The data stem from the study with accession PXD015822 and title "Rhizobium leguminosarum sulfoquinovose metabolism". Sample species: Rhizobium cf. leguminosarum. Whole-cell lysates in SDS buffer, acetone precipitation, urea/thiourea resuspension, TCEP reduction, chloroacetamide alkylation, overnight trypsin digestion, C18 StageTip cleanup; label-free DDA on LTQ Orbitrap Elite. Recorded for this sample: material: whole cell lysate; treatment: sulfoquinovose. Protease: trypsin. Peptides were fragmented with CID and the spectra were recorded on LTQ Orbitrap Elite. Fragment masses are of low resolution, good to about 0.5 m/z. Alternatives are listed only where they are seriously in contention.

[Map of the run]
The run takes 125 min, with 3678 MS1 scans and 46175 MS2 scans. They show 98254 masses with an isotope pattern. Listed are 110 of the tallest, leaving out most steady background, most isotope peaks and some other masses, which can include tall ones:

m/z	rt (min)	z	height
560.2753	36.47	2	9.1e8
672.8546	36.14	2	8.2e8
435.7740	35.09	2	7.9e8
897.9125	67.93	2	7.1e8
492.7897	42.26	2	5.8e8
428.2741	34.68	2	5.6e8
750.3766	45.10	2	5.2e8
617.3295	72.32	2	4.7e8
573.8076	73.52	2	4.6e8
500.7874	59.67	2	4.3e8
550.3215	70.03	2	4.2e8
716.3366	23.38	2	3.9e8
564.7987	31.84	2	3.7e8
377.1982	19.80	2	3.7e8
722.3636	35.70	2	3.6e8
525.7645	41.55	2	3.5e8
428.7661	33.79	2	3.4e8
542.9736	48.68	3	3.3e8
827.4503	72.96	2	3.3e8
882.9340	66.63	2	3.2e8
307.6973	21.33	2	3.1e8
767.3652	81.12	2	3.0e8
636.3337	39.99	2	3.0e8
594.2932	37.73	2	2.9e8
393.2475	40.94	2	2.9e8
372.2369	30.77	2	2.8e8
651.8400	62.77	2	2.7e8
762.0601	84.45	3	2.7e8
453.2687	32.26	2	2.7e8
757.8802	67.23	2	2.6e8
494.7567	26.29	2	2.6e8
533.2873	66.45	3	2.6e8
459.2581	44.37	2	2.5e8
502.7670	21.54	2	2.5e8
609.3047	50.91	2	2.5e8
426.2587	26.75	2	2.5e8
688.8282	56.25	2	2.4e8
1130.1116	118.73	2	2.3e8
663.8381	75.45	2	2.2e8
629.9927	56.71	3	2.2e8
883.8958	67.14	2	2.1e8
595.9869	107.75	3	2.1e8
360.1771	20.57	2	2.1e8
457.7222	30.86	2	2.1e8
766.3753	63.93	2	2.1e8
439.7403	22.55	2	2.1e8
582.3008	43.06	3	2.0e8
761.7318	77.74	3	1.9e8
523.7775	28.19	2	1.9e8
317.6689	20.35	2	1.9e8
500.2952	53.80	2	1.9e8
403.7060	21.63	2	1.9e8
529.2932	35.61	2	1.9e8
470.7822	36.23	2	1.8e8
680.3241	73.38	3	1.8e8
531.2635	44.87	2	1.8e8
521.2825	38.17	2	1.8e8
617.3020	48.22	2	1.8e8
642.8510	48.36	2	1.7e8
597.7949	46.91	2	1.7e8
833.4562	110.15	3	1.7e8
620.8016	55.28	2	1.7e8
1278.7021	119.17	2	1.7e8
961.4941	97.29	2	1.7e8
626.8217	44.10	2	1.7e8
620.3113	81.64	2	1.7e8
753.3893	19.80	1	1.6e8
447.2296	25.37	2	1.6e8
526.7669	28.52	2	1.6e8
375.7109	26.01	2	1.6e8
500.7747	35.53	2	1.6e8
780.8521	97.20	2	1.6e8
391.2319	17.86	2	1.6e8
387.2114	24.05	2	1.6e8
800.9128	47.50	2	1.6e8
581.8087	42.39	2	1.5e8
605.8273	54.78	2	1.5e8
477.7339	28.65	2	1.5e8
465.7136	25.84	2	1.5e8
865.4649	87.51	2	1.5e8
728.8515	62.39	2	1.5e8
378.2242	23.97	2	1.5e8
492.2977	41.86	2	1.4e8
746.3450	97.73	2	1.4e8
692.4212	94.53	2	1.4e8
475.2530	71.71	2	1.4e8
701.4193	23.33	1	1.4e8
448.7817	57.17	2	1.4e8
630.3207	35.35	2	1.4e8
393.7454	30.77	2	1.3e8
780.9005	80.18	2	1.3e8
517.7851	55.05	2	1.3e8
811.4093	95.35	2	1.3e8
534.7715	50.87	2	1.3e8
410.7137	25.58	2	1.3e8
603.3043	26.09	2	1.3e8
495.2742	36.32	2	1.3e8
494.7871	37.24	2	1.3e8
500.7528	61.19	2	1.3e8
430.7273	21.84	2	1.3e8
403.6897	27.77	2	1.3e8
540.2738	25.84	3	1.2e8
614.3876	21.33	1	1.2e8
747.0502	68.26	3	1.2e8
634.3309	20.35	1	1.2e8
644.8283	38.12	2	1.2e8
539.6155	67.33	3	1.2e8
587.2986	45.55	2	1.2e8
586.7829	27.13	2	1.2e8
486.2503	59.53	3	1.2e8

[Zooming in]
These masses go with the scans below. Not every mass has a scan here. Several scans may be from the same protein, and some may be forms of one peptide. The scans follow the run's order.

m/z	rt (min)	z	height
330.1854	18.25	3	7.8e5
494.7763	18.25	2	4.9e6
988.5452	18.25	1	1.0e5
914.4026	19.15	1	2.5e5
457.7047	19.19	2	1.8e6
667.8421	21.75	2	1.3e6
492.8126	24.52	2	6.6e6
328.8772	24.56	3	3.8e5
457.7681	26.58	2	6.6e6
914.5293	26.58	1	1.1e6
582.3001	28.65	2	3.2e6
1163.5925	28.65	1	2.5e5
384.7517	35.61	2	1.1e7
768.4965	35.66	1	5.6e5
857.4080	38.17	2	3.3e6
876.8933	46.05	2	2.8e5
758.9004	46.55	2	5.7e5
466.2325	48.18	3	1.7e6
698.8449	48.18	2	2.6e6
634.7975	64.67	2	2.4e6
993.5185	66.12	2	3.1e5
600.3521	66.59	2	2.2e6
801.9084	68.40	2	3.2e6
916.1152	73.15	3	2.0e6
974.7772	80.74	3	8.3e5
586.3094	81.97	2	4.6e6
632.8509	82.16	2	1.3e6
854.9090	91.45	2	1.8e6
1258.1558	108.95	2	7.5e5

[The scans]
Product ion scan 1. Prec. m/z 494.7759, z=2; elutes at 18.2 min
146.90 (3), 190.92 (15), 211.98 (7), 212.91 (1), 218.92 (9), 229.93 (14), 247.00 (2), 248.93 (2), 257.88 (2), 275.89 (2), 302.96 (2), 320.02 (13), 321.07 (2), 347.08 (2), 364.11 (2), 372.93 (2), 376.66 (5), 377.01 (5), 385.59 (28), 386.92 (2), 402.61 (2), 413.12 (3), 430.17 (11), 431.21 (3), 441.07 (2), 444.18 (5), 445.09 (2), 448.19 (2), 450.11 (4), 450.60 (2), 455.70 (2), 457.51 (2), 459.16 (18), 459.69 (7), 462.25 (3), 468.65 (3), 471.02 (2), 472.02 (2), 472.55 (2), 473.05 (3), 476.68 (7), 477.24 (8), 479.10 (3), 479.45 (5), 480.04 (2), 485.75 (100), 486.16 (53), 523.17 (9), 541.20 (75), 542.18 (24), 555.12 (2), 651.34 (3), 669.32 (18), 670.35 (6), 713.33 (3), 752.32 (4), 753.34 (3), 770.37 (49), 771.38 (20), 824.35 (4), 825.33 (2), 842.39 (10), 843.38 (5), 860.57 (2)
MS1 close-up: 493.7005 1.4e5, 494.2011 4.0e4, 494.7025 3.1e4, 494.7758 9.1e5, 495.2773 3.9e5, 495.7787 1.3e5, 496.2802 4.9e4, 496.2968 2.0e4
Best match: AFTKPPAEK
Est. probability: 0.99
Fragment assignments:
* 347.08 = y3
* 444.18 = y4
* 541.20 = y5
* 669.32 = y6
* 770.37 = y7
* 385.59 = y7²⁺
* 459.16 = y8²⁺
* 218.92 = b2
* 320.02 = b3
* 448.19 = b4
* 713.33 = b7
* 842.39 = b8
* 523.17 = y5-H2O
* 651.34 = y6-H2O
* 752.32 = y7-H2O
* 430.17 = b4-H2O
* 824.35 = b8-H2O
* 190.92 = a2
* 485.75 = precursor-H2O²⁺
* 445.09 = y4 iso1
* 542.18 = y5 iso1
* 670.35 = y6 iso1
* 771.38 = y7 iso1
* 843.38 = b8 iso1

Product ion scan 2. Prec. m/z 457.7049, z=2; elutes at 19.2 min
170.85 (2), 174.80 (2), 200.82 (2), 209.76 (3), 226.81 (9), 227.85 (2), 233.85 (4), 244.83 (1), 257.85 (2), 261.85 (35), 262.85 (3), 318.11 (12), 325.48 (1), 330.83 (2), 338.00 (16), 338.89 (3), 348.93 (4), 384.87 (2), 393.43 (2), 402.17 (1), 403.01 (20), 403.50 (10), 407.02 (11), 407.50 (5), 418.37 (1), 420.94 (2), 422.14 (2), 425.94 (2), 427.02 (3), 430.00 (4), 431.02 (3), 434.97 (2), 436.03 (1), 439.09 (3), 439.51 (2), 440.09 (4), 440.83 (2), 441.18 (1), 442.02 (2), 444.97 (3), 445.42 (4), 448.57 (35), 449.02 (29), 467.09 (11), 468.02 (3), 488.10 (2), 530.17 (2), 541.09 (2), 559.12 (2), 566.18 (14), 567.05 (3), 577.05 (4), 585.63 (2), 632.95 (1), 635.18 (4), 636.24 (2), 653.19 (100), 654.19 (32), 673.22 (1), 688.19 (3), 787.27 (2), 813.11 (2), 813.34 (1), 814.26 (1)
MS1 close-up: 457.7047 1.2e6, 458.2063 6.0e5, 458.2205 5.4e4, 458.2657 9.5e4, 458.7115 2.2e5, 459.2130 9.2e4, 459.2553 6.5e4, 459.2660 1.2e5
Best match: TC(+57.02)SVEYR
Est. probability: 0.99
Fragment assignments:
* 338.00 = y2
* 467.09 = y3
* 566.18 = y4
* 653.19 = y5
* 407.02 = y6²⁺
* 261.85 = b2
* 348.93 = b3
* 577.05 = b5
* 635.18 = y5-H2O
* 318.11 = y5-H2O²⁺
* 430.00 = b4-H2O
* 559.12 = b5-H2O
* 233.85 = a2
* 448.57 = precursor-H2O²⁺
* 468.02 = y3 iso1
* 567.05 = y4 iso1
* 654.19 = y5 iso1

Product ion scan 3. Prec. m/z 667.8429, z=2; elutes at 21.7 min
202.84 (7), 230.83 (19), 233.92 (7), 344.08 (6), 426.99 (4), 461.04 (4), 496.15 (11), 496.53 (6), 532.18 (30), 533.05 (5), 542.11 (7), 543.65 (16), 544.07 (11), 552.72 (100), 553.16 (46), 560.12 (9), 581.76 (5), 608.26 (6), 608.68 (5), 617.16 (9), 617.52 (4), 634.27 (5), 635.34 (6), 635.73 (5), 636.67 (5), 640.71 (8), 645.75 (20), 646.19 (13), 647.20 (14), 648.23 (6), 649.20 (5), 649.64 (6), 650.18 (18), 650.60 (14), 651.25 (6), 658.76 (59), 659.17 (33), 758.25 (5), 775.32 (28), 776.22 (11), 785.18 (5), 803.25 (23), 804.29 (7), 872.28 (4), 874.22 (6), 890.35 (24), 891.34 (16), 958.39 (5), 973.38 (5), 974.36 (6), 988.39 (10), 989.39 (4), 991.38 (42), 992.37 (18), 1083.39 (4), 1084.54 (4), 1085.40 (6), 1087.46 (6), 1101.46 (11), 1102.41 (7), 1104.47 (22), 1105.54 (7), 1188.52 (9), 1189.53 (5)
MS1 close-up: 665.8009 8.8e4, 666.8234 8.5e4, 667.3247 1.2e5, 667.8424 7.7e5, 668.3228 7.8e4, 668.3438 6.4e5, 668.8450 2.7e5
Best match: TELTDKDANLSK
Est. probability: 0.99
Fragment assignments:
* 233.92 = y2
* 461.04 = y4
* 532.18 = y5
* 647.20 = y6
* 775.32 = y7
* 890.35 = y8
* 991.38 = y9
* 496.15 = y9²⁺
* 1104.47 = y10
* 552.72 = y10²⁺
* 617.16 = y11²⁺
* 344.08 = b3
* 560.12 = b5
* 803.25 = b7
* 874.22 = b8
* 988.39 = b9
* 1101.46 = b10
* 1188.52 = b11
* 758.25 = y7-NH3
* 872.28 = y8-H2O
* 973.38 = y9-H2O
* 974.36 = y9-NH3
* 1087.46 = y10-NH3
* 543.65 = y10-H2O²⁺
* 542.11 = b5-H2O
* 785.18 = b7-H2O
* 1083.39 = b10-H2O
* 1084.54 = b10-NH3
* 658.76 = precursor-H2O²⁺
* 533.05 = y5 iso1
* 648.23 = y6 iso1
* 776.22 = y7 iso1
* 804.29 = b7 iso1
* 891.34 = y8 iso1
* 989.39 = b9 iso1
* 992.37 = y9 iso1
* 1102.41 = b10 iso1
* 1105.54 = y10 iso1
* 1189.53 = b11 iso1

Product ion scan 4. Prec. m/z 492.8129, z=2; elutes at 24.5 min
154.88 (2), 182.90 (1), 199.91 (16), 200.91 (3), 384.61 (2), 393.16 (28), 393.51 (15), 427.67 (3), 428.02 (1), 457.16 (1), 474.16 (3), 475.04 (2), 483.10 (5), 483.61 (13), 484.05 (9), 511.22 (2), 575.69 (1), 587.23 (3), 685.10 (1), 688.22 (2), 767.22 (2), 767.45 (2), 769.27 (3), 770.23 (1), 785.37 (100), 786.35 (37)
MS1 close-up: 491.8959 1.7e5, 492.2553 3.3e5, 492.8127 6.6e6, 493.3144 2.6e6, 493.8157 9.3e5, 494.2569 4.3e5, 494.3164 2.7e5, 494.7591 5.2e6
Best match: AKPTLTVVR
Est. probability: 0.99
Fragment assignments:
* 474.16 = y4
* 587.23 = y5
* 688.22 = y6
* 785.37 = y7
* 393.16 = y7²⁺
* 199.91 = b2
* 511.22 = b5
* 483.61 = precursor-H2O²⁺
* 786.35 = y7 iso1

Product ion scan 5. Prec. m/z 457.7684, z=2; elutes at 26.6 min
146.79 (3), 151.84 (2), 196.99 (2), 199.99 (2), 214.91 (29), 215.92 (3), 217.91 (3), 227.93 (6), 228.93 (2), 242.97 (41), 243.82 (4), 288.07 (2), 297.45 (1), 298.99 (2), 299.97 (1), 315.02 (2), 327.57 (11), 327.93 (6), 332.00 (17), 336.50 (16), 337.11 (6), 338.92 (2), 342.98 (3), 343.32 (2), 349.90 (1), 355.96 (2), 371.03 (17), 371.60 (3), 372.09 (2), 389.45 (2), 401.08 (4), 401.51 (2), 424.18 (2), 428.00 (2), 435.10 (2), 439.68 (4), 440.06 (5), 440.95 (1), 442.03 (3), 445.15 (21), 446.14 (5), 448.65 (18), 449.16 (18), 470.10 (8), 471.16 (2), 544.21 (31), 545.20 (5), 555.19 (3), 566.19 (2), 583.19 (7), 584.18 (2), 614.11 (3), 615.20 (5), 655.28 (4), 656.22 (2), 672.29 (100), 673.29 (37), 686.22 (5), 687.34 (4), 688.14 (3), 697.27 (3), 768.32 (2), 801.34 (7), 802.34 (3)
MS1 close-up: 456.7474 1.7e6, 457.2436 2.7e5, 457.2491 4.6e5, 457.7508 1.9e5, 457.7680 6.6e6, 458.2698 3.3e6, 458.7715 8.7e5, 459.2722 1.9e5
Best match: LEQVLNAK
Est. probability: 0.99
Fragment assignments:
* 217.91 = y2
* 332.00 = y3
* 445.15 = y4
* 544.21 = y5
* 672.29 = y6
* 336.50 = y6²⁺
* 801.34 = y7
* 401.08 = y7²⁺
* 242.97 = b2
* 371.03 = b3
* 470.10 = b4
* 583.19 = b5
* 697.27 = b6
* 768.32 = b7
* 199.99 = y2-H2O
* 655.28 = y6-NH3
* 214.91 = a2
* 342.98 = a3
* 555.19 = a5
* 448.65 = precursor-H2O²⁺
* 446.14 = y4 iso1
* 471.16 = b4 iso1
* 545.20 = y5 iso1
* 584.18 = b5 iso1
* 673.29 = y6 iso1
* 802.34 = y7 iso1

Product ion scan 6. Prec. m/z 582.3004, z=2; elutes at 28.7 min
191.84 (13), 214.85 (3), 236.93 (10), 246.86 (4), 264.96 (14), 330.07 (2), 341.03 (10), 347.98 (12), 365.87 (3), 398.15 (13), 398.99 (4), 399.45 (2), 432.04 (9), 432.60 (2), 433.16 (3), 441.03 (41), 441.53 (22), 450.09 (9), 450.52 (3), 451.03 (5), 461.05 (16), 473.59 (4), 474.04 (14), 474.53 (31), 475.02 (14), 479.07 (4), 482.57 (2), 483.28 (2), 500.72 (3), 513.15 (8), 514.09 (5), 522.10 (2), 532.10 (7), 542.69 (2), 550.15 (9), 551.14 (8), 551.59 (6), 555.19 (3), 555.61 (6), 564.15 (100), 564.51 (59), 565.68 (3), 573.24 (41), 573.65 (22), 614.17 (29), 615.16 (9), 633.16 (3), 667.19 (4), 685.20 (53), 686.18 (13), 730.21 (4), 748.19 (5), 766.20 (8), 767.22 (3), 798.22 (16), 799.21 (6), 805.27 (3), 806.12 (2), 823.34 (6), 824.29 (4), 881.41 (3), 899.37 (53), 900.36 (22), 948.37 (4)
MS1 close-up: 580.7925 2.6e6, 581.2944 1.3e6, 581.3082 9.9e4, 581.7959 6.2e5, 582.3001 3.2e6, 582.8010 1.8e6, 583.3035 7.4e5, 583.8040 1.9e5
Best match: YTTLATDGPPK
Est. probability: 0.99
Fragment assignments:
* 341.03 = y3
* 398.15 = y4
* 513.15 = y5
* 614.17 = y6
* 685.20 = y7
* 798.22 = y8
* 899.37 = y9
* 450.09 = y9²⁺
* 500.72 = y10²⁺
* 264.96 = b2
* 479.07 = b4
* 550.15 = b5
* 766.20 = b7
* 823.34 = b8
* 667.19 = y7-H2O
* 881.41 = y9-H2O
* 347.98 = b3-H2O
* 461.05 = b4-H2O
* 532.10 = b5-H2O
* 633.16 = b6-H2O
* 748.19 = b7-H2O
* 805.27 = b8-H2O
* 236.93 = a2
* 573.24 = precursor-H2O²⁺
* 398.99 = y4 iso1
* 615.16 = y6 iso1
* 686.18 = y7 iso1
* 767.22 = b7 iso1
* 799.21 = y8 iso1
* 806.12 = b8-H2O iso1
* 824.29 = b8 iso1
* 900.36 = y9 iso1

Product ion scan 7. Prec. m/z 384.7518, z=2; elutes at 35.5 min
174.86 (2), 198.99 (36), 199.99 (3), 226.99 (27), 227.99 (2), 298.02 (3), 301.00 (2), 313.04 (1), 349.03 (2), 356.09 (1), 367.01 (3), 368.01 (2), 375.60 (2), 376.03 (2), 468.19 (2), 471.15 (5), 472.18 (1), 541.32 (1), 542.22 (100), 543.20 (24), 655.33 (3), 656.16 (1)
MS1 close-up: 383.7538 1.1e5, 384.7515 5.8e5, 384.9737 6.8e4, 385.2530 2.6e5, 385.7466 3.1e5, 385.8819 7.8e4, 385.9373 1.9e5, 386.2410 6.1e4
Best match: LIAGIGPK
Est. probability: 0.98
Fragment assignments:
* 471.15 = y5
* 542.22 = y6
* 655.33 = y7
* 298.02 = b3
* 468.19 = b5
* 198.99 = a2
* 226.99 = b2 or y2-NH3
* 472.18 = y5 iso1
* 543.20 = y6 iso1
* 656.16 = y7 iso1

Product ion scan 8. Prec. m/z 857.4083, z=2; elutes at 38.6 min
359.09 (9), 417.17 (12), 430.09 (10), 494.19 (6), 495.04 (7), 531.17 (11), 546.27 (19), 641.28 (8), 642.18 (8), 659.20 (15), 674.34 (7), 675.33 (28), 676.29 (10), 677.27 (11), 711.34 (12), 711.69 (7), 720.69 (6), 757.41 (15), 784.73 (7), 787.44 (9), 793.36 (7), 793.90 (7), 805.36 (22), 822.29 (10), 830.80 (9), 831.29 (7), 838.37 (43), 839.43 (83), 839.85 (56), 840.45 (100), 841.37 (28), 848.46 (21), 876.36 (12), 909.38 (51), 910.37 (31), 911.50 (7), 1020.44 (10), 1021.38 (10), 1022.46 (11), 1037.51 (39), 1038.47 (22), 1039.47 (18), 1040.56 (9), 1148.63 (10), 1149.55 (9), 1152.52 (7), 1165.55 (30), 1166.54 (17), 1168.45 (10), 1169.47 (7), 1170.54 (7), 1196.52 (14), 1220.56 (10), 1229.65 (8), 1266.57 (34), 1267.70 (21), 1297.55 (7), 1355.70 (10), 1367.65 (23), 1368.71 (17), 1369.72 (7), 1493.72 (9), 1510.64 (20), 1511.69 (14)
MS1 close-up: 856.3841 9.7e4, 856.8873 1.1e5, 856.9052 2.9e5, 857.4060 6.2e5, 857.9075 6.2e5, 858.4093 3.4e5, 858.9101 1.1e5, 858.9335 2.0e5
Best match: AGFATTQQAYEENVGK
Est. probability: 0.99
Fragment assignments:
* 417.17 = y4
* 546.27 = y5
* 675.33 = y6
* 838.37 = y7
* 909.38 = y8
* 1037.51 = y9
* 1165.55 = y10
* 1266.57 = y11
* 1367.65 = y12
* 793.36 = y14²⁺
* 677.27 = b7
* 805.36 = b8
* 876.36 = b9
* 1039.47 = b10
* 1168.45 = b11
* 1297.55 = b12
* 1510.64 = b14
* 1020.44 = y9-NH3
* 430.09 = b5-H2O
* 531.17 = b6-H2O
* 659.20 = b7-H2O
* 787.44 = b8-H2O
* 1022.46 = b10-NH3
* 1493.72 = b14-NH3
* 848.46 = precursor-H2O²⁺
* 676.29 = y6 iso1
* 910.37 = y8 iso1
* 1038.47 = y9 iso1
* 1040.56 = b10 iso1
* 1166.54 = y10 iso1
* 1169.47 = b11 iso1
* 1267.70 = y11 iso1
* 1368.71 = y12 iso1
* 1511.69 = b14 iso1

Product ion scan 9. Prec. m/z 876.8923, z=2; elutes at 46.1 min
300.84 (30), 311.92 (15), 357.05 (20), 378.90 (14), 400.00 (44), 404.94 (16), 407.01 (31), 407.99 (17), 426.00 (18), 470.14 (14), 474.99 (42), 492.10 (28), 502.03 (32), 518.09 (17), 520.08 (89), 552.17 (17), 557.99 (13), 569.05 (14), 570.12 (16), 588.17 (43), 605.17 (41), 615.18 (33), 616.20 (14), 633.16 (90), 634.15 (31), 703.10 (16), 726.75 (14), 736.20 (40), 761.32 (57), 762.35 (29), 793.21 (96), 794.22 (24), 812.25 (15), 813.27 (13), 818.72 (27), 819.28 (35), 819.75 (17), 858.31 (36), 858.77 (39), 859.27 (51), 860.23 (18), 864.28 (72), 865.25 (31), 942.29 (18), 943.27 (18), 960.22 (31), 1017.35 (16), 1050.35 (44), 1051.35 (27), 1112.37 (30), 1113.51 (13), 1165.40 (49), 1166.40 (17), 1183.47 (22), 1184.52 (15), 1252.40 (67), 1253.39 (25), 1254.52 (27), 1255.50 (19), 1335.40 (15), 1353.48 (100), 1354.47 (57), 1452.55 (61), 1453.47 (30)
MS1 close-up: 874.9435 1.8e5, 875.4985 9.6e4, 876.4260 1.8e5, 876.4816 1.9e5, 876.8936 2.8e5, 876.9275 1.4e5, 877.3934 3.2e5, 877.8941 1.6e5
Best match: NWVTSDGEAGPSGSGGFK
Est. probability: 0.99
Fragment assignments:
* 552.17 = y6
* 736.20 = y8
* 793.21 = y9
* 864.28 = y10
* 1050.35 = y12
* 1165.40 = y13
* 1252.40 = y14
* 1353.48 = y15
* 1452.55 = y16
* 726.75 = y16²⁺
* 400.00 = b3
* 588.17 = b5
* 703.10 = b6
* 960.22 = b9
* 1017.35 = b10
* 1335.40 = y15-H2O
* 570.12 = b5-H2O
* 942.29 = b9-H2O
* 943.27 = b9-NH3
* 1183.47 = b12-H2O
* 794.22 = y9 iso1
* 865.25 = y10 iso1
* 1051.35 = y12 iso1
* 1166.40 = y13 iso1
* 1184.52 = b12-H2O iso1
* 1253.39 = y14 iso1
* 1354.47 = y15 iso1
* 1453.47 = y16 iso1

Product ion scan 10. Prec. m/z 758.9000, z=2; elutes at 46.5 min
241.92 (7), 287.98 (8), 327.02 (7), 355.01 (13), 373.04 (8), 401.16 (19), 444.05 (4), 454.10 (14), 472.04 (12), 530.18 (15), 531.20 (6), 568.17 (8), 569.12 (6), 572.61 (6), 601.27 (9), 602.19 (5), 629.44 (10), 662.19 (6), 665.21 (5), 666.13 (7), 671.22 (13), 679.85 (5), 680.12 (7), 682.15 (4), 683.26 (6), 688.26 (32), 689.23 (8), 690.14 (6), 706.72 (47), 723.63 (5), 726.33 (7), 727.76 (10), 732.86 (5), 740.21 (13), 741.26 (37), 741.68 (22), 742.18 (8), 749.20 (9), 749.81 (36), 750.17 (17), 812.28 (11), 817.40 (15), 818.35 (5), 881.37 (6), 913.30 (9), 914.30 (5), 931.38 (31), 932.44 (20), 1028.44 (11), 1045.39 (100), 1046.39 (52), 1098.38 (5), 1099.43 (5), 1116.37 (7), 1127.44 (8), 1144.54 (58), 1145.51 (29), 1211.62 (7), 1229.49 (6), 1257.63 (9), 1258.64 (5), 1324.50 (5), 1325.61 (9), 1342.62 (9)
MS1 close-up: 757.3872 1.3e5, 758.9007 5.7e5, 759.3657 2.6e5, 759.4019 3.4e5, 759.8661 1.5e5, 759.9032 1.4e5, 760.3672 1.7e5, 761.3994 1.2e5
Best match: TGTIVNNESAEIIR
Est. probability: 0.99
Fragment assignments:
* 287.98 = y2
* 401.16 = y3
* 530.18 = y4
* 601.27 = y5
* 688.26 = y6
* 817.40 = y7
* 931.38 = y8
* 1045.39 = y9
* 1144.54 = y10
* 572.61 = y10²⁺
* 1257.63 = y11
* 629.44 = y11²⁺
* 679.85 = y12²⁺
* 373.04 = b4
* 472.04 = b5
* 1116.37 = b11
* 1229.49 = b12
* 1342.62 = b13
* 671.22 = y6-NH3
* 913.30 = y8-H2O
* 1028.44 = y9-NH3
* 1127.44 = y10-NH3
* 241.92 = b3-H2O
* 355.01 = b4-H2O
* 454.10 = b5-H2O
* 568.17 = b6-H2O
* 682.15 = b7-H2O
* 683.26 = b7-NH3
* 812.28 = b8-NH3
* 1098.38 = b11-H2O
* 1099.43 = b11-NH3
* 1211.62 = b12-H2O
* 1324.50 = b13-H2O
* 1325.61 = b13-NH3
* 749.81 = precursor-H2O²⁺
* 531.20 = y4 iso1
* 689.23 = y6 iso1
* 818.35 = y7 iso1
* 932.44 = y8 iso1
* 1046.39 = y9 iso1
* 1145.51 = y10 iso1
* 1258.64 = y11 iso1

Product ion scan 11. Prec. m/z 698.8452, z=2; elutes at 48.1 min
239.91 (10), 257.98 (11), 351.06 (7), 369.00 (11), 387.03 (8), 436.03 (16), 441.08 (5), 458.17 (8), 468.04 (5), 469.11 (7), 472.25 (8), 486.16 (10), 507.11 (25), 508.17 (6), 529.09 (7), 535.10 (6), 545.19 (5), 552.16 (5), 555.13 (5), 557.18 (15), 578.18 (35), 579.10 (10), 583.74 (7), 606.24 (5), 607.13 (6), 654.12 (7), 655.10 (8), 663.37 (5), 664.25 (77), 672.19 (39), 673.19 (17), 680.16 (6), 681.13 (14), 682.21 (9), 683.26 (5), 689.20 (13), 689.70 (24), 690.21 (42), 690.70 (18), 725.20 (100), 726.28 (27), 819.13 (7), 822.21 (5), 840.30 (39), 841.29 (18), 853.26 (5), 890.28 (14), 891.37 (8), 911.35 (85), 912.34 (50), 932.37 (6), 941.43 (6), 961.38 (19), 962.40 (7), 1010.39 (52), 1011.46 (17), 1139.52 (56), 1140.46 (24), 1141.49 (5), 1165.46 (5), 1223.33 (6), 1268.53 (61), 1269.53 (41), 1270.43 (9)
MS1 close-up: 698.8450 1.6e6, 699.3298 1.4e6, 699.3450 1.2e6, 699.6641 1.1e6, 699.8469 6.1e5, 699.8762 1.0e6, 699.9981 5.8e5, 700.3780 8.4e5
Best match: KEEVADFAAGFGR
Est. probability: 0.99
Fragment assignments:
* 436.03 = y4
* 507.11 = y5
* 578.18 = y6
* 725.20 = y7
* 840.30 = y8
* 911.35 = y9
* 1010.39 = y10
* 1139.52 = y11
* 1268.53 = y12
* 257.98 = b2
* 387.03 = b3
* 486.16 = b4
* 557.18 = b5
* 672.19 = b6
* 890.28 = b8
* 961.38 = b9
* 1165.46 = b11
* 822.21 = y8-H2O
* 239.91 = b2-H2O
* 369.00 = b3-H2O
* 468.04 = b4-H2O
* 469.11 = b4-NH3
* 654.12 = b6-H2O
* 655.10 = b6-NH3
* 458.17 = a4
* 529.09 = a5
* 690.21 = precursor-H2O²⁺
* 508.17 = y5 iso1
* 579.10 = y6 iso1
* 673.19 = b6 iso1
* 726.28 = y7 iso1
* 841.29 = y8 iso1
* 891.37 = b8 iso1
* 912.34 = y9 iso1
* 962.40 = b9 iso1
* 1011.46 = y10 iso1
* 1140.46 = y11 iso1
* 1269.53 = y12 iso1

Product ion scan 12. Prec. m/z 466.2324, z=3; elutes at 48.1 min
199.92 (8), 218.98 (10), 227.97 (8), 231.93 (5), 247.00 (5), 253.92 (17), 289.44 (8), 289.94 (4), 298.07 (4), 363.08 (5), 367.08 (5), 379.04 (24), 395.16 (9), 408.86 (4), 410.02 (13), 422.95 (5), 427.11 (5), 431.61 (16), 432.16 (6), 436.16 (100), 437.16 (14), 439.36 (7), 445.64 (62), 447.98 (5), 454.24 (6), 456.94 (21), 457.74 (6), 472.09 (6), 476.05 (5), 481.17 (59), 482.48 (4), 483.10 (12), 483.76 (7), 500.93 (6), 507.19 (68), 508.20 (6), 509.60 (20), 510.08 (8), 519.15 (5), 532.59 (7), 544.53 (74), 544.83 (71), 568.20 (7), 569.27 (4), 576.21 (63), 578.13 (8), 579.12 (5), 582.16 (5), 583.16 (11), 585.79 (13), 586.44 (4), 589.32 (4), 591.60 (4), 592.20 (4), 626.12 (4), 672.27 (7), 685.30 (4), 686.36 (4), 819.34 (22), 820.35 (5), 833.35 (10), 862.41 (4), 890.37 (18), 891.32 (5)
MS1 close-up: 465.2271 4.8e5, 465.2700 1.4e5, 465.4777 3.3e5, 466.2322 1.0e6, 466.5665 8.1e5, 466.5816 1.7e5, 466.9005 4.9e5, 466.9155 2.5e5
Same neutral mass as scan 11, at another charge and at about the same time. Recurring here: scan 11's b6, b8, y4, y5 and y6.
Best match: KEEVADFAAGFGR
Est. probability: 0.99
Fragment assignments:
* 379.04 = y3
* 436.16 = y4
* 507.19 = y5
* 578.13 = y6
* 289.44 = y6²⁺
* 672.27 = b6
* 819.34 = b7
* 410.02 = b7²⁺
* 890.37 = b8
* 445.64 = b8²⁺
* 481.17 = b9²⁺
* 509.60 = b10²⁺
* 583.16 = b11²⁺
* 437.16 = y4 iso1
* 508.20 = y5 iso1
* 820.35 = b7 iso1
* 891.32 = b8 iso1

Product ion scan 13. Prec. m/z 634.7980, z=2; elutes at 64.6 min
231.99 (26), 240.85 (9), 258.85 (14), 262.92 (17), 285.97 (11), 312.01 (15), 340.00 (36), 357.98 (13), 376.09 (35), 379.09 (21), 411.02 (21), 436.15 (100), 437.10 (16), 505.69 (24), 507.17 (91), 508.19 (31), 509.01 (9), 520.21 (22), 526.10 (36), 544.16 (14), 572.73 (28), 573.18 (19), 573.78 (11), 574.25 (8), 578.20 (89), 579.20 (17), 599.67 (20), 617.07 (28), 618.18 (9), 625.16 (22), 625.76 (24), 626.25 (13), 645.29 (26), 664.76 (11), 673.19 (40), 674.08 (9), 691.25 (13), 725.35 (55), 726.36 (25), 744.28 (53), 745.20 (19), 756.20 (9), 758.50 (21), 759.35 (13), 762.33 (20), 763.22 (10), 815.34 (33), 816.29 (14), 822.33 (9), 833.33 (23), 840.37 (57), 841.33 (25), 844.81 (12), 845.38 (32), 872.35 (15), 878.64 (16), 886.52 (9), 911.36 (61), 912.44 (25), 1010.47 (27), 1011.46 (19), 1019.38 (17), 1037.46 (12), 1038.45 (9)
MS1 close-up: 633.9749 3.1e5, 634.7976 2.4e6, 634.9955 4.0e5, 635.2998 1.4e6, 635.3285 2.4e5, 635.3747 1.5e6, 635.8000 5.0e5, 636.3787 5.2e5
Relative to scan 12, the neutral mass is about 128.09 Da lighter. The peaks in common include scan 12's y3, y4, y5 and y6. Shifted by that mass: scan 12's b6 to 544.16 (b5 here), b7 to 691.25 (b6 here), b8 to 762.33 (b7 here).
Best match: EEVADFAAGFGR
Est. probability: 0.99
Fragment assignments:
* 231.99 = y2
* 379.09 = y3
* 436.15 = y4
* 507.17 = y5
* 578.20 = y6
* 725.35 = y7
* 840.37 = y8
* 911.36 = y9
* 1010.47 = y10
* 505.69 = y10²⁺
* 357.98 = b3
* 544.16 = b5
* 691.25 = b6
* 762.33 = b7
* 833.33 = b8
* 1037.46 = b10
* 822.33 = y8-H2O
* 340.00 = b3-H2O
* 526.10 = b5-H2O
* 673.19 = b6-H2O
* 744.28 = b7-H2O
* 815.34 = b8-H2O
* 872.35 = b9-H2O
* 1019.38 = b10-H2O
* 625.76 = precursor-H2O²⁺
* 437.10 = y4 iso1
* 508.19 = y5 iso1
* 579.20 = y6 iso1
* 674.08 = b6-H2O iso1
* 726.36 = y7 iso1
* 745.20 = b7-H2O iso1
* 763.22 = b7 iso1
* 816.29 = b8-H2O iso1
* 841.33 = y8 iso1
* 912.44 = y9 iso1
* 1011.46 = y10 iso1
* 1038.45 = b10 iso1

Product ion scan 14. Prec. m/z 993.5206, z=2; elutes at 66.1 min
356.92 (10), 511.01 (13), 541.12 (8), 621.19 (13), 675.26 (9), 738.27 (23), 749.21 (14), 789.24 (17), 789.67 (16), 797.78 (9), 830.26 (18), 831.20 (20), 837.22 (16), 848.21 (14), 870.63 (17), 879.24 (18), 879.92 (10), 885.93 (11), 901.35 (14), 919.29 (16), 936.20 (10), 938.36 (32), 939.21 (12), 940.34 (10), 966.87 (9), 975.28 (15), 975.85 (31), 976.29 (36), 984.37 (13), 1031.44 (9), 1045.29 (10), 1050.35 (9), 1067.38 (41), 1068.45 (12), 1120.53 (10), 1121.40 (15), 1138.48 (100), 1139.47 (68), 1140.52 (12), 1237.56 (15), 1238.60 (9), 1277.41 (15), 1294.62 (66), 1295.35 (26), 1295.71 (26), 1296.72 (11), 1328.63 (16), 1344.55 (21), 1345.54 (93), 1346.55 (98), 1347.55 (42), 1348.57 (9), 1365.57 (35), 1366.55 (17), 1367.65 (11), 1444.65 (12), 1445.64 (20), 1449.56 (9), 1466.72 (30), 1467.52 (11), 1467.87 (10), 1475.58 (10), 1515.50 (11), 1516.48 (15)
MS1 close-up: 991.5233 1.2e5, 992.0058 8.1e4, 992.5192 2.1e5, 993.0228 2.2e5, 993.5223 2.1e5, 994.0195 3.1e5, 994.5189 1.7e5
Best match: DLYQTAGVAETVNLNHIK
Est. probability: 0.99
Fragment assignments:
* 511.01 = y4
* 738.27 = y6
* 837.22 = y7
* 938.36 = y8
* 1067.38 = y9
* 1138.48 = y10
* 1237.56 = y11
* 1294.62 = y12
* 1365.57 = y13
* 1466.72 = y14
* 797.78 = y15²⁺
* 879.24 = y16²⁺
* 621.19 = b5
* 749.21 = b7
* 848.21 = b8
* 919.29 = b9
* 1475.58 = b14
* 830.26 = b8-H2O
* 831.20 = b8-NH3
* 901.35 = b9-H2O
* 1344.55 = b13-H2O
* 1121.40 = a11 or y10-NH3
* 984.37 = precursor-H2O²⁺
* 939.21 = y8 iso1
* 1068.45 = y9 iso1
* 1139.47 = y10 iso1
* 1238.60 = y11 iso1
* 1366.55 = y13 iso1
* 1467.52 = y14 iso1

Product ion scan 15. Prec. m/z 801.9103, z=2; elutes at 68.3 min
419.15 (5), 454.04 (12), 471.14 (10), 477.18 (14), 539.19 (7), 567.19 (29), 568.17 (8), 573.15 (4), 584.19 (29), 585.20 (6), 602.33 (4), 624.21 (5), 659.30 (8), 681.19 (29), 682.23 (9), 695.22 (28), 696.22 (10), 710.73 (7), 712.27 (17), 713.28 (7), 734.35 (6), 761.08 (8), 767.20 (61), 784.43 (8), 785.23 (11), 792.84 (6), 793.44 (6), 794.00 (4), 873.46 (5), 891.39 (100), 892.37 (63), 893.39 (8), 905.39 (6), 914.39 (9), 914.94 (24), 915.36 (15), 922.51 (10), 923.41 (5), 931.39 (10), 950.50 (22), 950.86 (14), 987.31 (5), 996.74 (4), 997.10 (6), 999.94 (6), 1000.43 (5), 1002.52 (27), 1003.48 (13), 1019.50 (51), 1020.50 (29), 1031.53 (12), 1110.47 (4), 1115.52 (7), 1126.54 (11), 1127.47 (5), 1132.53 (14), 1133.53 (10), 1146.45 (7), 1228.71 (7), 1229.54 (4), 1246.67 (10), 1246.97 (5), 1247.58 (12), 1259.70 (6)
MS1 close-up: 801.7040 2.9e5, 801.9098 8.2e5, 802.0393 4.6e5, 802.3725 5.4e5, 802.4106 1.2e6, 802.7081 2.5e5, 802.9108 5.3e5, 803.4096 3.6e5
Best match: GDIANIQPIGFSADGK
Est. probability: 0.50
Close rivals: GDIANIQPLGFSADGK (prob. 0.50)
Fragment assignments, taking the likeliest candidate:
* 477.18 = y5
* 624.21 = y6
* 681.19 = y7
* 891.39 = y9
* 1019.50 = y10
* 1132.53 = y11
* 1246.67 = y12
* 659.30 = y13²⁺
* 471.14 = b5
* 584.19 = b6
* 712.27 = b7
* 922.51 = b9
* 1126.54 = b11
* 873.46 = y9-H2O
* 1002.52 = y10-NH3
* 1115.52 = y11-NH3
* 1228.71 = y12-H2O
* 454.04 = b5-NH3
* 567.19 = b6-NH3
* 695.22 = b7-NH3
* 905.39 = b9-NH3
* 792.84 = precursor-H2O²⁺
* 568.17 = b6-NH3 iso1
* 585.20 = b6 iso1
* 682.23 = y7 iso1
* 696.22 = b7-NH3 iso1
* 713.28 = b7 iso1
* 892.37 = y9 iso1
* 923.41 = b9 iso1
* 1003.48 = y10-NH3 iso1
* 1020.50 = y10 iso1
* 1127.47 = b11 iso1
* 1133.53 = y11 iso1

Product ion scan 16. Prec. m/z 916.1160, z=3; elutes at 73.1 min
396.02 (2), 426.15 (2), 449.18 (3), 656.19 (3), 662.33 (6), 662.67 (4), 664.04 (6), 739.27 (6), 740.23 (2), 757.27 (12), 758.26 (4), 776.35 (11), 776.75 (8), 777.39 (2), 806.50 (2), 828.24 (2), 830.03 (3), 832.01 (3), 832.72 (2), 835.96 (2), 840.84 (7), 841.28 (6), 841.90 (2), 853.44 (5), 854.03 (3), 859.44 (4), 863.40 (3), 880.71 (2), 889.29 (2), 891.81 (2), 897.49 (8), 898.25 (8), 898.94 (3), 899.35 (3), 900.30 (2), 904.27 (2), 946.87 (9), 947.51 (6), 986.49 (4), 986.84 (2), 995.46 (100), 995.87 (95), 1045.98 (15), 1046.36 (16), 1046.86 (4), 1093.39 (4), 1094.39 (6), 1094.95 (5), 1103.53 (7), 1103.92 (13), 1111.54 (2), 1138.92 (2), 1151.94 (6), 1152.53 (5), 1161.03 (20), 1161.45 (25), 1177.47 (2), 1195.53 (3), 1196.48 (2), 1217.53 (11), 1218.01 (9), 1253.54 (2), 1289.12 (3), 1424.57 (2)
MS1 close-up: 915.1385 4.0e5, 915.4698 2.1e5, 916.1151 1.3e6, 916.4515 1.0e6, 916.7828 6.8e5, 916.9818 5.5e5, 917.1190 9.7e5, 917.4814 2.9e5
Best match: VAAALDDTPPDEPMPDVDIRPENIR
Est. probability: 0.99
Fragment assignments:
* 897.49 = y7
* 1111.54 = y9
* 776.35 = y13²⁺
* 840.84 = y14²⁺
* 946.87 = y16²⁺
* 995.46 = y17²⁺
* 1046.36 = y18²⁺
* 1103.92 = y19²⁺
* 1161.45 = y20²⁺
* 1217.53 = y21²⁺
* 426.15 = b5
* 656.19 = b7
* 757.27 = b8
* 1195.53 = b12
* 758.26 = b8 iso1
* 1196.48 = b12 iso1

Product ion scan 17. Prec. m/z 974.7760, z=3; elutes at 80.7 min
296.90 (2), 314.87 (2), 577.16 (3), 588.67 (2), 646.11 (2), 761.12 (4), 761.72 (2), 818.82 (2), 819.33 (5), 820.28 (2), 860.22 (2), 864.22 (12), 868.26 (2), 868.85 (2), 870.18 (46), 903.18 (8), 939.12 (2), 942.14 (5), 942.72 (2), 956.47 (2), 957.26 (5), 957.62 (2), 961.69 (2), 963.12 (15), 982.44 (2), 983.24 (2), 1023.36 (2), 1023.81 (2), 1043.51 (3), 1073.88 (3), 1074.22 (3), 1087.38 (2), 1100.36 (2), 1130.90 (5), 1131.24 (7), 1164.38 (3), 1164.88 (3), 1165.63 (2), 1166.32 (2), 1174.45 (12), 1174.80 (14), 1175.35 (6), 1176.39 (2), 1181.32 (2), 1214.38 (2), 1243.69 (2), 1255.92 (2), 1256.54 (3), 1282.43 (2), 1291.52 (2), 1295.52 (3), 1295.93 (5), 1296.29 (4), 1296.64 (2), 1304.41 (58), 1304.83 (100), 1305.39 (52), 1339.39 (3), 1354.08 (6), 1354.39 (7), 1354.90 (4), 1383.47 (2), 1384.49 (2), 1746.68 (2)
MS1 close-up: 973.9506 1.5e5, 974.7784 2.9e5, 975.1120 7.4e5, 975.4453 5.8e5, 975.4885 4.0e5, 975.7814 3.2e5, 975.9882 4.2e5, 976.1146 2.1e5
Best match: QSVPYSNTYFVDTEDGHYLEGTPFR
Est. probability: 0.99
Fragment assignments:
* 577.16 = y5
* 818.82 = y14²⁺
* 868.26 = y15²⁺
* 942.14 = y16²⁺
* 1023.81 = y17²⁺
* 1073.88 = y18²⁺
* 1131.24 = y19²⁺
* 1174.80 = y20²⁺
* 1255.92 = y21²⁺
* 1304.83 = y22²⁺
* 870.18 = y22³⁺
* 1354.39 = y23²⁺
* 1746.68 = b15
* 864.22 = y22-H2O³⁺
* 1043.51 = b18-H2O²⁺

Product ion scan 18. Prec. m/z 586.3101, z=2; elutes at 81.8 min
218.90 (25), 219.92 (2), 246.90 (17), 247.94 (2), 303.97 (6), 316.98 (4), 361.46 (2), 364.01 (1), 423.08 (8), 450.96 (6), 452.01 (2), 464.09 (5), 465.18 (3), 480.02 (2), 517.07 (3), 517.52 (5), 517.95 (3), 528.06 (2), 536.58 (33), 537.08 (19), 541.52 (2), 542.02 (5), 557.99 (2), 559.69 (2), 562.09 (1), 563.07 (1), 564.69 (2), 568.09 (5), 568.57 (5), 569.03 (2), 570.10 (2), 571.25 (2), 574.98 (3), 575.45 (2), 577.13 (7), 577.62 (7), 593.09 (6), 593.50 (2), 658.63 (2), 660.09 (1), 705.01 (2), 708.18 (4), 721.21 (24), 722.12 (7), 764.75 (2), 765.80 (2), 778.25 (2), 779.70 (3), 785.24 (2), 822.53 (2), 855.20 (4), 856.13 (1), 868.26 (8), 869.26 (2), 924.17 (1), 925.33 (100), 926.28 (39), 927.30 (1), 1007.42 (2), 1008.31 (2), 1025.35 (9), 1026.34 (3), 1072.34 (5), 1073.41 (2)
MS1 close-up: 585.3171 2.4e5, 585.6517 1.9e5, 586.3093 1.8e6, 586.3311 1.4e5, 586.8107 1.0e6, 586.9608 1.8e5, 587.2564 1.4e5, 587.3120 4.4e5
Best match: VFGFQEFGIK
Est. probability: 0.99
Fragment assignments:
* 316.98 = y3
* 464.09 = y4
* 593.09 = y5
* 721.21 = y6
* 868.26 = y7
* 925.33 = y8
* 1072.34 = y9
* 536.58 = y9²⁺
* 246.90 = b2
* 303.97 = b3
* 450.96 = b4
* 708.18 = b6
* 855.20 = b7
* 1025.35 = b9
* 218.90 = a2
* 423.08 = a4
* 577.13 = precursor-H2O²⁺
* 452.01 = b4 iso1
* 722.12 = y6 iso1
* 856.13 = b7 iso1
* 869.26 = y7 iso1
* 926.28 = y8 iso1
* 1026.34 = b9 iso1
* 1073.41 = y9 iso1

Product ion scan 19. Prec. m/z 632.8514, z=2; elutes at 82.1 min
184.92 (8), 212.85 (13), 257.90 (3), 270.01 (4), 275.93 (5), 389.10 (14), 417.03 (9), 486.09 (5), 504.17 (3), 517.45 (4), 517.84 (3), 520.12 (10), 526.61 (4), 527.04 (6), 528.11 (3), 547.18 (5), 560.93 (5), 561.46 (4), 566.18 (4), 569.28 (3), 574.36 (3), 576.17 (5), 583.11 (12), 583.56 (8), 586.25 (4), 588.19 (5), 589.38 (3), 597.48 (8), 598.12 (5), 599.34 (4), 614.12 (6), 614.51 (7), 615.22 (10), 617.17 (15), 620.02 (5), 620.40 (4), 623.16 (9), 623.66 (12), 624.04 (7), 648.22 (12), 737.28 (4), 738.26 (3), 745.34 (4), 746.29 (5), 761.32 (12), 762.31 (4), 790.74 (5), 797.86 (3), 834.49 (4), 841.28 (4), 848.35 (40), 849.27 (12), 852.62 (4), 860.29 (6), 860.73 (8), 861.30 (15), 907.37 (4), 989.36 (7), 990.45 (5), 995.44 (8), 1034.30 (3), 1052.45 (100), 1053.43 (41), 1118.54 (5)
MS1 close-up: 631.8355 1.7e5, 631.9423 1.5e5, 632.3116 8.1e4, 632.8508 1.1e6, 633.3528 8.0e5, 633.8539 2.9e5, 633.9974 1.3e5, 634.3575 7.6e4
Best match: VIGFSLQMIEK
Est. probability: 0.65
Close rivals: VLGFSLQMIEK (prob. 0.30)
Fragment assignments, taking the likeliest candidate:
* 275.93 = y2
* 389.10 = y3
* 520.12 = y4
* 648.22 = y5
* 761.32 = y6
* 848.35 = y7
* 995.44 = y8
* 1052.45 = y9
* 526.61 = y9²⁺
* 583.11 = y10²⁺
* 212.85 = b2
* 270.01 = b3
* 417.03 = b4
* 504.17 = b5
* 617.17 = b6
* 745.34 = b7
* 989.36 = b9
* 1118.54 = b10
* 486.09 = b5-H2O
* 623.66 = precursor-H2O²⁺
* 762.31 = y6 iso1
* 849.27 = y7 iso1
* 990.45 = b9 iso1
* 1053.43 = y9 iso1

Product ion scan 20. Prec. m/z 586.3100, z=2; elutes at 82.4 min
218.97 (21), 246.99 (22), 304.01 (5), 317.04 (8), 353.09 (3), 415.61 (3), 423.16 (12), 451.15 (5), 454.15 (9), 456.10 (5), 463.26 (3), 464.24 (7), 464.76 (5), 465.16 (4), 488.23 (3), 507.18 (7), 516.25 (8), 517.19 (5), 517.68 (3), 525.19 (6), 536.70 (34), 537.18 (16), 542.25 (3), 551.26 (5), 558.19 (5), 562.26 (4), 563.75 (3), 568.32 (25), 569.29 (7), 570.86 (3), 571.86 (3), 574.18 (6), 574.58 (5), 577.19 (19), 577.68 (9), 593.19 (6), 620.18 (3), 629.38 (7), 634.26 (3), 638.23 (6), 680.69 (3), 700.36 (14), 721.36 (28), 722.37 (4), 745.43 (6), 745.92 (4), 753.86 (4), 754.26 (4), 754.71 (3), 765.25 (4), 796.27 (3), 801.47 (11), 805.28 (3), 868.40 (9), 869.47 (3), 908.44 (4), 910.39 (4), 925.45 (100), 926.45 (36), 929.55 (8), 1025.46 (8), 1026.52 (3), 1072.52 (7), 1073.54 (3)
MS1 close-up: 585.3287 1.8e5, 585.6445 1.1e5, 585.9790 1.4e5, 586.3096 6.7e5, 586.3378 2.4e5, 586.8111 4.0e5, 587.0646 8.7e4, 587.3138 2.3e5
Same precursor as scan 18. The peaks in common include scan 18's b9, y4, y5, y6, y7, y8, y9 and y9²⁺.
Best match: VFGFQEFGIK
Est. probability: 0.99
Fragment assignments:
* 464.24 = y4
* 593.19 = y5
* 721.36 = y6
* 868.40 = y7
* 925.45 = y8
* 1072.52 = y9
* 536.70 = y9²⁺
* 246.99 = b2
* 451.15 = b4
* 1025.46 = b9
* 908.44 = y8-NH3
* 454.15 = y8-H2O²⁺
* 562.26 = b5-NH3
* 218.97 = a2
* 423.16 = a4
* 551.26 = a5
* 577.19 = precursor-H2O²⁺
* 722.37 = y6 iso1
* 869.47 = y7 iso1
* 926.45 = y8 iso1
* 1026.52 = b9 iso1
* 1073.54 = y9 iso1

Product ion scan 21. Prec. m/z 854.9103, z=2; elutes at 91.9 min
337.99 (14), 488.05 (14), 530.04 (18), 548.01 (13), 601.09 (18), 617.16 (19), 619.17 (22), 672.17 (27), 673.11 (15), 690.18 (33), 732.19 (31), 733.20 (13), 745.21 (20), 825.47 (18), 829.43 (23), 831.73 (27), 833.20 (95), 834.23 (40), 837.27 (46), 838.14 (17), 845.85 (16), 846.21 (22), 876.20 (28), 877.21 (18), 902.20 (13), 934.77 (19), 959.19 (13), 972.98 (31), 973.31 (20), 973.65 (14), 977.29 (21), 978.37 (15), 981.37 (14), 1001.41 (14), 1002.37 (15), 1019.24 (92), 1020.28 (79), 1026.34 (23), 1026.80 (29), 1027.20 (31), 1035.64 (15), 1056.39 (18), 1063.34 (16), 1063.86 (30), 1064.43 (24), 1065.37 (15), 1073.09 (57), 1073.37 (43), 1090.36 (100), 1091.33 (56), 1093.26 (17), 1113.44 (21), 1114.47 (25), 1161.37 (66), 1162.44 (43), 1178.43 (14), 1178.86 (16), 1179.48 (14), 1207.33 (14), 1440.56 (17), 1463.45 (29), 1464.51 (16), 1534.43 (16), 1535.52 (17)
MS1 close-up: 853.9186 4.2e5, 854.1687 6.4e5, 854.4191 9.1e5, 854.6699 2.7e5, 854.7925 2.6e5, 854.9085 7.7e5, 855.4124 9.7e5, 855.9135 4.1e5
Best match: SFAEIAAWTDEEIAR
Est. probability: 0.99
Fragment assignments:
* 488.05 = y4
* 617.16 = y5
* 732.19 = y6
* 833.20 = y7
* 1019.24 = y8
* 1090.36 = y9
* 1161.37 = y10
* 548.01 = b5
* 619.17 = b6
* 690.18 = b7
* 876.20 = b8
* 977.29 = b9
* 1463.45 = b13
* 1534.43 = b14
* 1073.37 = y9-NH3
* 530.04 = b5-H2O
* 601.09 = b6-H2O
* 672.17 = b7-H2O
* 959.19 = b9-H2O
* 845.85 = precursor-H2O²⁺
* 673.11 = b7-H2O iso1
* 733.20 = y6 iso1
* 834.23 = y7 iso1
* 877.21 = b8 iso1
* 978.37 = b9 iso1
* 1091.33 = y9 iso1
* 1162.44 = y10 iso1
* 1464.51 = b13 iso1
* 1535.52 = b14 iso1

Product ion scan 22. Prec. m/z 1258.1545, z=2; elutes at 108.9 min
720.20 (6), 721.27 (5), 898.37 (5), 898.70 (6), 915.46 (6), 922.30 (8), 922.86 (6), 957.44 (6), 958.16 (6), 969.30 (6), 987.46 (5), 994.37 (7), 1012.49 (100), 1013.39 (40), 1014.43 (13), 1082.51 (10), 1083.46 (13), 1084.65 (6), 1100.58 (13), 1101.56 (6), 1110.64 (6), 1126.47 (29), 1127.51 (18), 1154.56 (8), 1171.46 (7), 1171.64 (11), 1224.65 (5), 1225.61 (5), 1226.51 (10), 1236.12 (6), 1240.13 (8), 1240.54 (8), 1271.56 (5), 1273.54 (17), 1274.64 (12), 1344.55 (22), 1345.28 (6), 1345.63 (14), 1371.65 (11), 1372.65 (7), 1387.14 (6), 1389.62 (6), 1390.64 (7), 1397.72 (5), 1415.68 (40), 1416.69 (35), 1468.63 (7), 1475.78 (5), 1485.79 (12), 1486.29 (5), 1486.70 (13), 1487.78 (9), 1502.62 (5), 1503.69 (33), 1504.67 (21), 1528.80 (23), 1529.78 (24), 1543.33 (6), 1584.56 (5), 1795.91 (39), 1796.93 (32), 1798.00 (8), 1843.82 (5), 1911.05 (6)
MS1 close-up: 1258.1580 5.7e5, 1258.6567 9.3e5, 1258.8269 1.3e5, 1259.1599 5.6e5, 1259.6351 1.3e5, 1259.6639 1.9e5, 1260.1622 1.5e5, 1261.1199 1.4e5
Best match: YDLLTNPGLIAAFNPPTELGSPSK
Est. probability: 0.90
Fragment assignments:
* 915.46 = y9
* 1012.49 = y10
* 1126.47 = y11
* 1273.54 = y12
* 1344.55 = y13
* 1415.68 = y14
* 1528.80 = y15
* 1795.91 = y18
* 720.20 = b6
* 987.46 = b9
* 1100.58 = b10
* 1171.64 = b11
* 1389.62 = b13
* 1503.69 = b14
* 1397.72 = y14-H2O
* 1082.51 = b10-H2O
* 1083.46 = b10-NH3
* 1154.56 = b11-NH3
* 1224.65 = b12-H2O
* 1225.61 = b12-NH3
* 1371.65 = b13-H2O
* 1485.79 = b14-H2O
* 1486.70 = b14-NH3
* 1911.05 = b18-NH3
* 1475.78 = a14
* 1013.39 = y10 iso1
* 1084.65 = b10-NH3 iso1
* 1101.56 = b10 iso1
* 1127.51 = y11 iso1
* 1274.64 = y12 iso1
* 1416.69 = y14 iso1
* 1487.78 = b14-NH3 iso1
* 1504.67 = b14 iso1
* 1529.78 = y15 iso1
* 1796.93 = y18 iso1

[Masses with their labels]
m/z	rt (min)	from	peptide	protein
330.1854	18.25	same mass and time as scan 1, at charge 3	AFTKPPAEK	5' DNA nuclease (A0A179BXX8)
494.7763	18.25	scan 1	AFTKPPAEK	5' DNA nuclease (A0A179BXX8)
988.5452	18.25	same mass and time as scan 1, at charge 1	AFTKPPAEK	5' DNA nuclease (A0A179BXX8)
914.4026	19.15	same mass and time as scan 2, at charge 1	TC(+57.02)SVEYR	DUF2259 domain-containing protein (A0A7Y2R651)
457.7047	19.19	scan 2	TC(+57.02)SVEYR	DUF2259 domain-containing protein (A0A7Y2R651)
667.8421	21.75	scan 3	TELTDKDANLSK	DUF2259 domain-containing protein (A0A7Y2R651)
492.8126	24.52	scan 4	AKPTLTVVR	a variant or close relative of 5' DNA nuclease (A0A179BXX8)
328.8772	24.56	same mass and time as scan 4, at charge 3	AKPTLTVVR	a variant or close relative of 5' DNA nuclease (A0A179BXX8)
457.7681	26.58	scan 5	LEQVLNAK	5' DNA nuclease (A0A179BXX8)
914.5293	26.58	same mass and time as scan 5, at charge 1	LEQVLNAK	5' DNA nuclease (A0A179BXX8)
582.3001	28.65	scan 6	YTTLATDGPPK	DUF2259 domain-containing protein (A0A7Y2R651)
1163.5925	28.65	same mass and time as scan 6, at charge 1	YTTLATDGPPK	DUF2259 domain-containing protein (A0A7Y2R651)
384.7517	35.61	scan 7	LIAGIGPK	5' DNA nuclease (A0A179BXX8)
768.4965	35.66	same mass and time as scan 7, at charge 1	LIAGIGPK	5' DNA nuclease (A0A179BXX8)
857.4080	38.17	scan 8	AGFATTQQAYEENVGK	Glutathione S-transferase family protein (A0A7Y2W6E3)
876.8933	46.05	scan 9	NWVTSDGEAGPSGSGGFK	Glutathione S-transferase family protein (A0A7Y2W6E3)
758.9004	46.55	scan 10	TGTIVNNESAEIIR	Glutathione S-transferase family protein (A0A7Y2W6E3)
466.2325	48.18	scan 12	KEEVADFAAGFGR	5' DNA nuclease (A0A179BXX8)
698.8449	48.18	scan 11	KEEVADFAAGFGR	5' DNA nuclease (A0A179BXX8)
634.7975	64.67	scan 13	EEVADFAAGFGR	5' DNA nuclease (A0A179BXX8)
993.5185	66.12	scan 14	DLYQTAGVAETVNLNHIK	Glutathione S-transferase family protein (A0A7Y2W6E3)
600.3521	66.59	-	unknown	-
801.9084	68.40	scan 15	GDIANIQPIGFSADGK (I or L uncertain)	DUF2259 domain-containing protein (A0A7Y2R651)
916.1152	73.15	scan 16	VAAALDDTPPDEPMPDVDIRPENIR	5' DNA nuclease (A0A179BXX8)
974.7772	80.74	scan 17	QSVPYSNTYFVDTEDGHYLEGTPFR	DUF2259 domain-containing protein (A0A7Y2R651)
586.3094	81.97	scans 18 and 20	VFGFQEFGIK	DUF2259 domain-containing protein (A0A7Y2R651)
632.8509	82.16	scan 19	VIGFSLQMIEK (I or L uncertain)	DUF2259 domain-containing protein (A0A7Y2R651)
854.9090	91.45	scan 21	SFAEIAAWTDEEIAR	5' DNA nuclease (A0A179BXX8)
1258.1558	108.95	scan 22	YDLLTNPGLIAAFNPPTELGSPSK	DUF2259 domain-containing protein (A0A7Y2R651)

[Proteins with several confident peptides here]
- Scans 1, 4, 5, 7, 11, 12, 13, 16 and 21: 8 peptides of 5' DNA nuclease (A4U53_14690, A0A179BXX8, Rhizobium leguminosarum) or of its close relatives.
- Scans 2, 3, 6, 15, 17, 18, 19, 20 and 22: 8 peptides of DUF2259 domain-containing protein (HLI17_17530, A0A7Y2R651, Rhizobium laguerreae). These scans cover residues 25-87, 103-126, 130-140, 165-175 and 195-201 of its 239 residues.
- Scans 8, 9, 10 and 14: 4 peptides of Glutathione S-transferase family protein (HLI17_18425, A0A7Y2W6E3, Rhizobium laguerreae). These scans cover residues 32-49, 140-153, 196-211 and 275-292 of its 336 residues.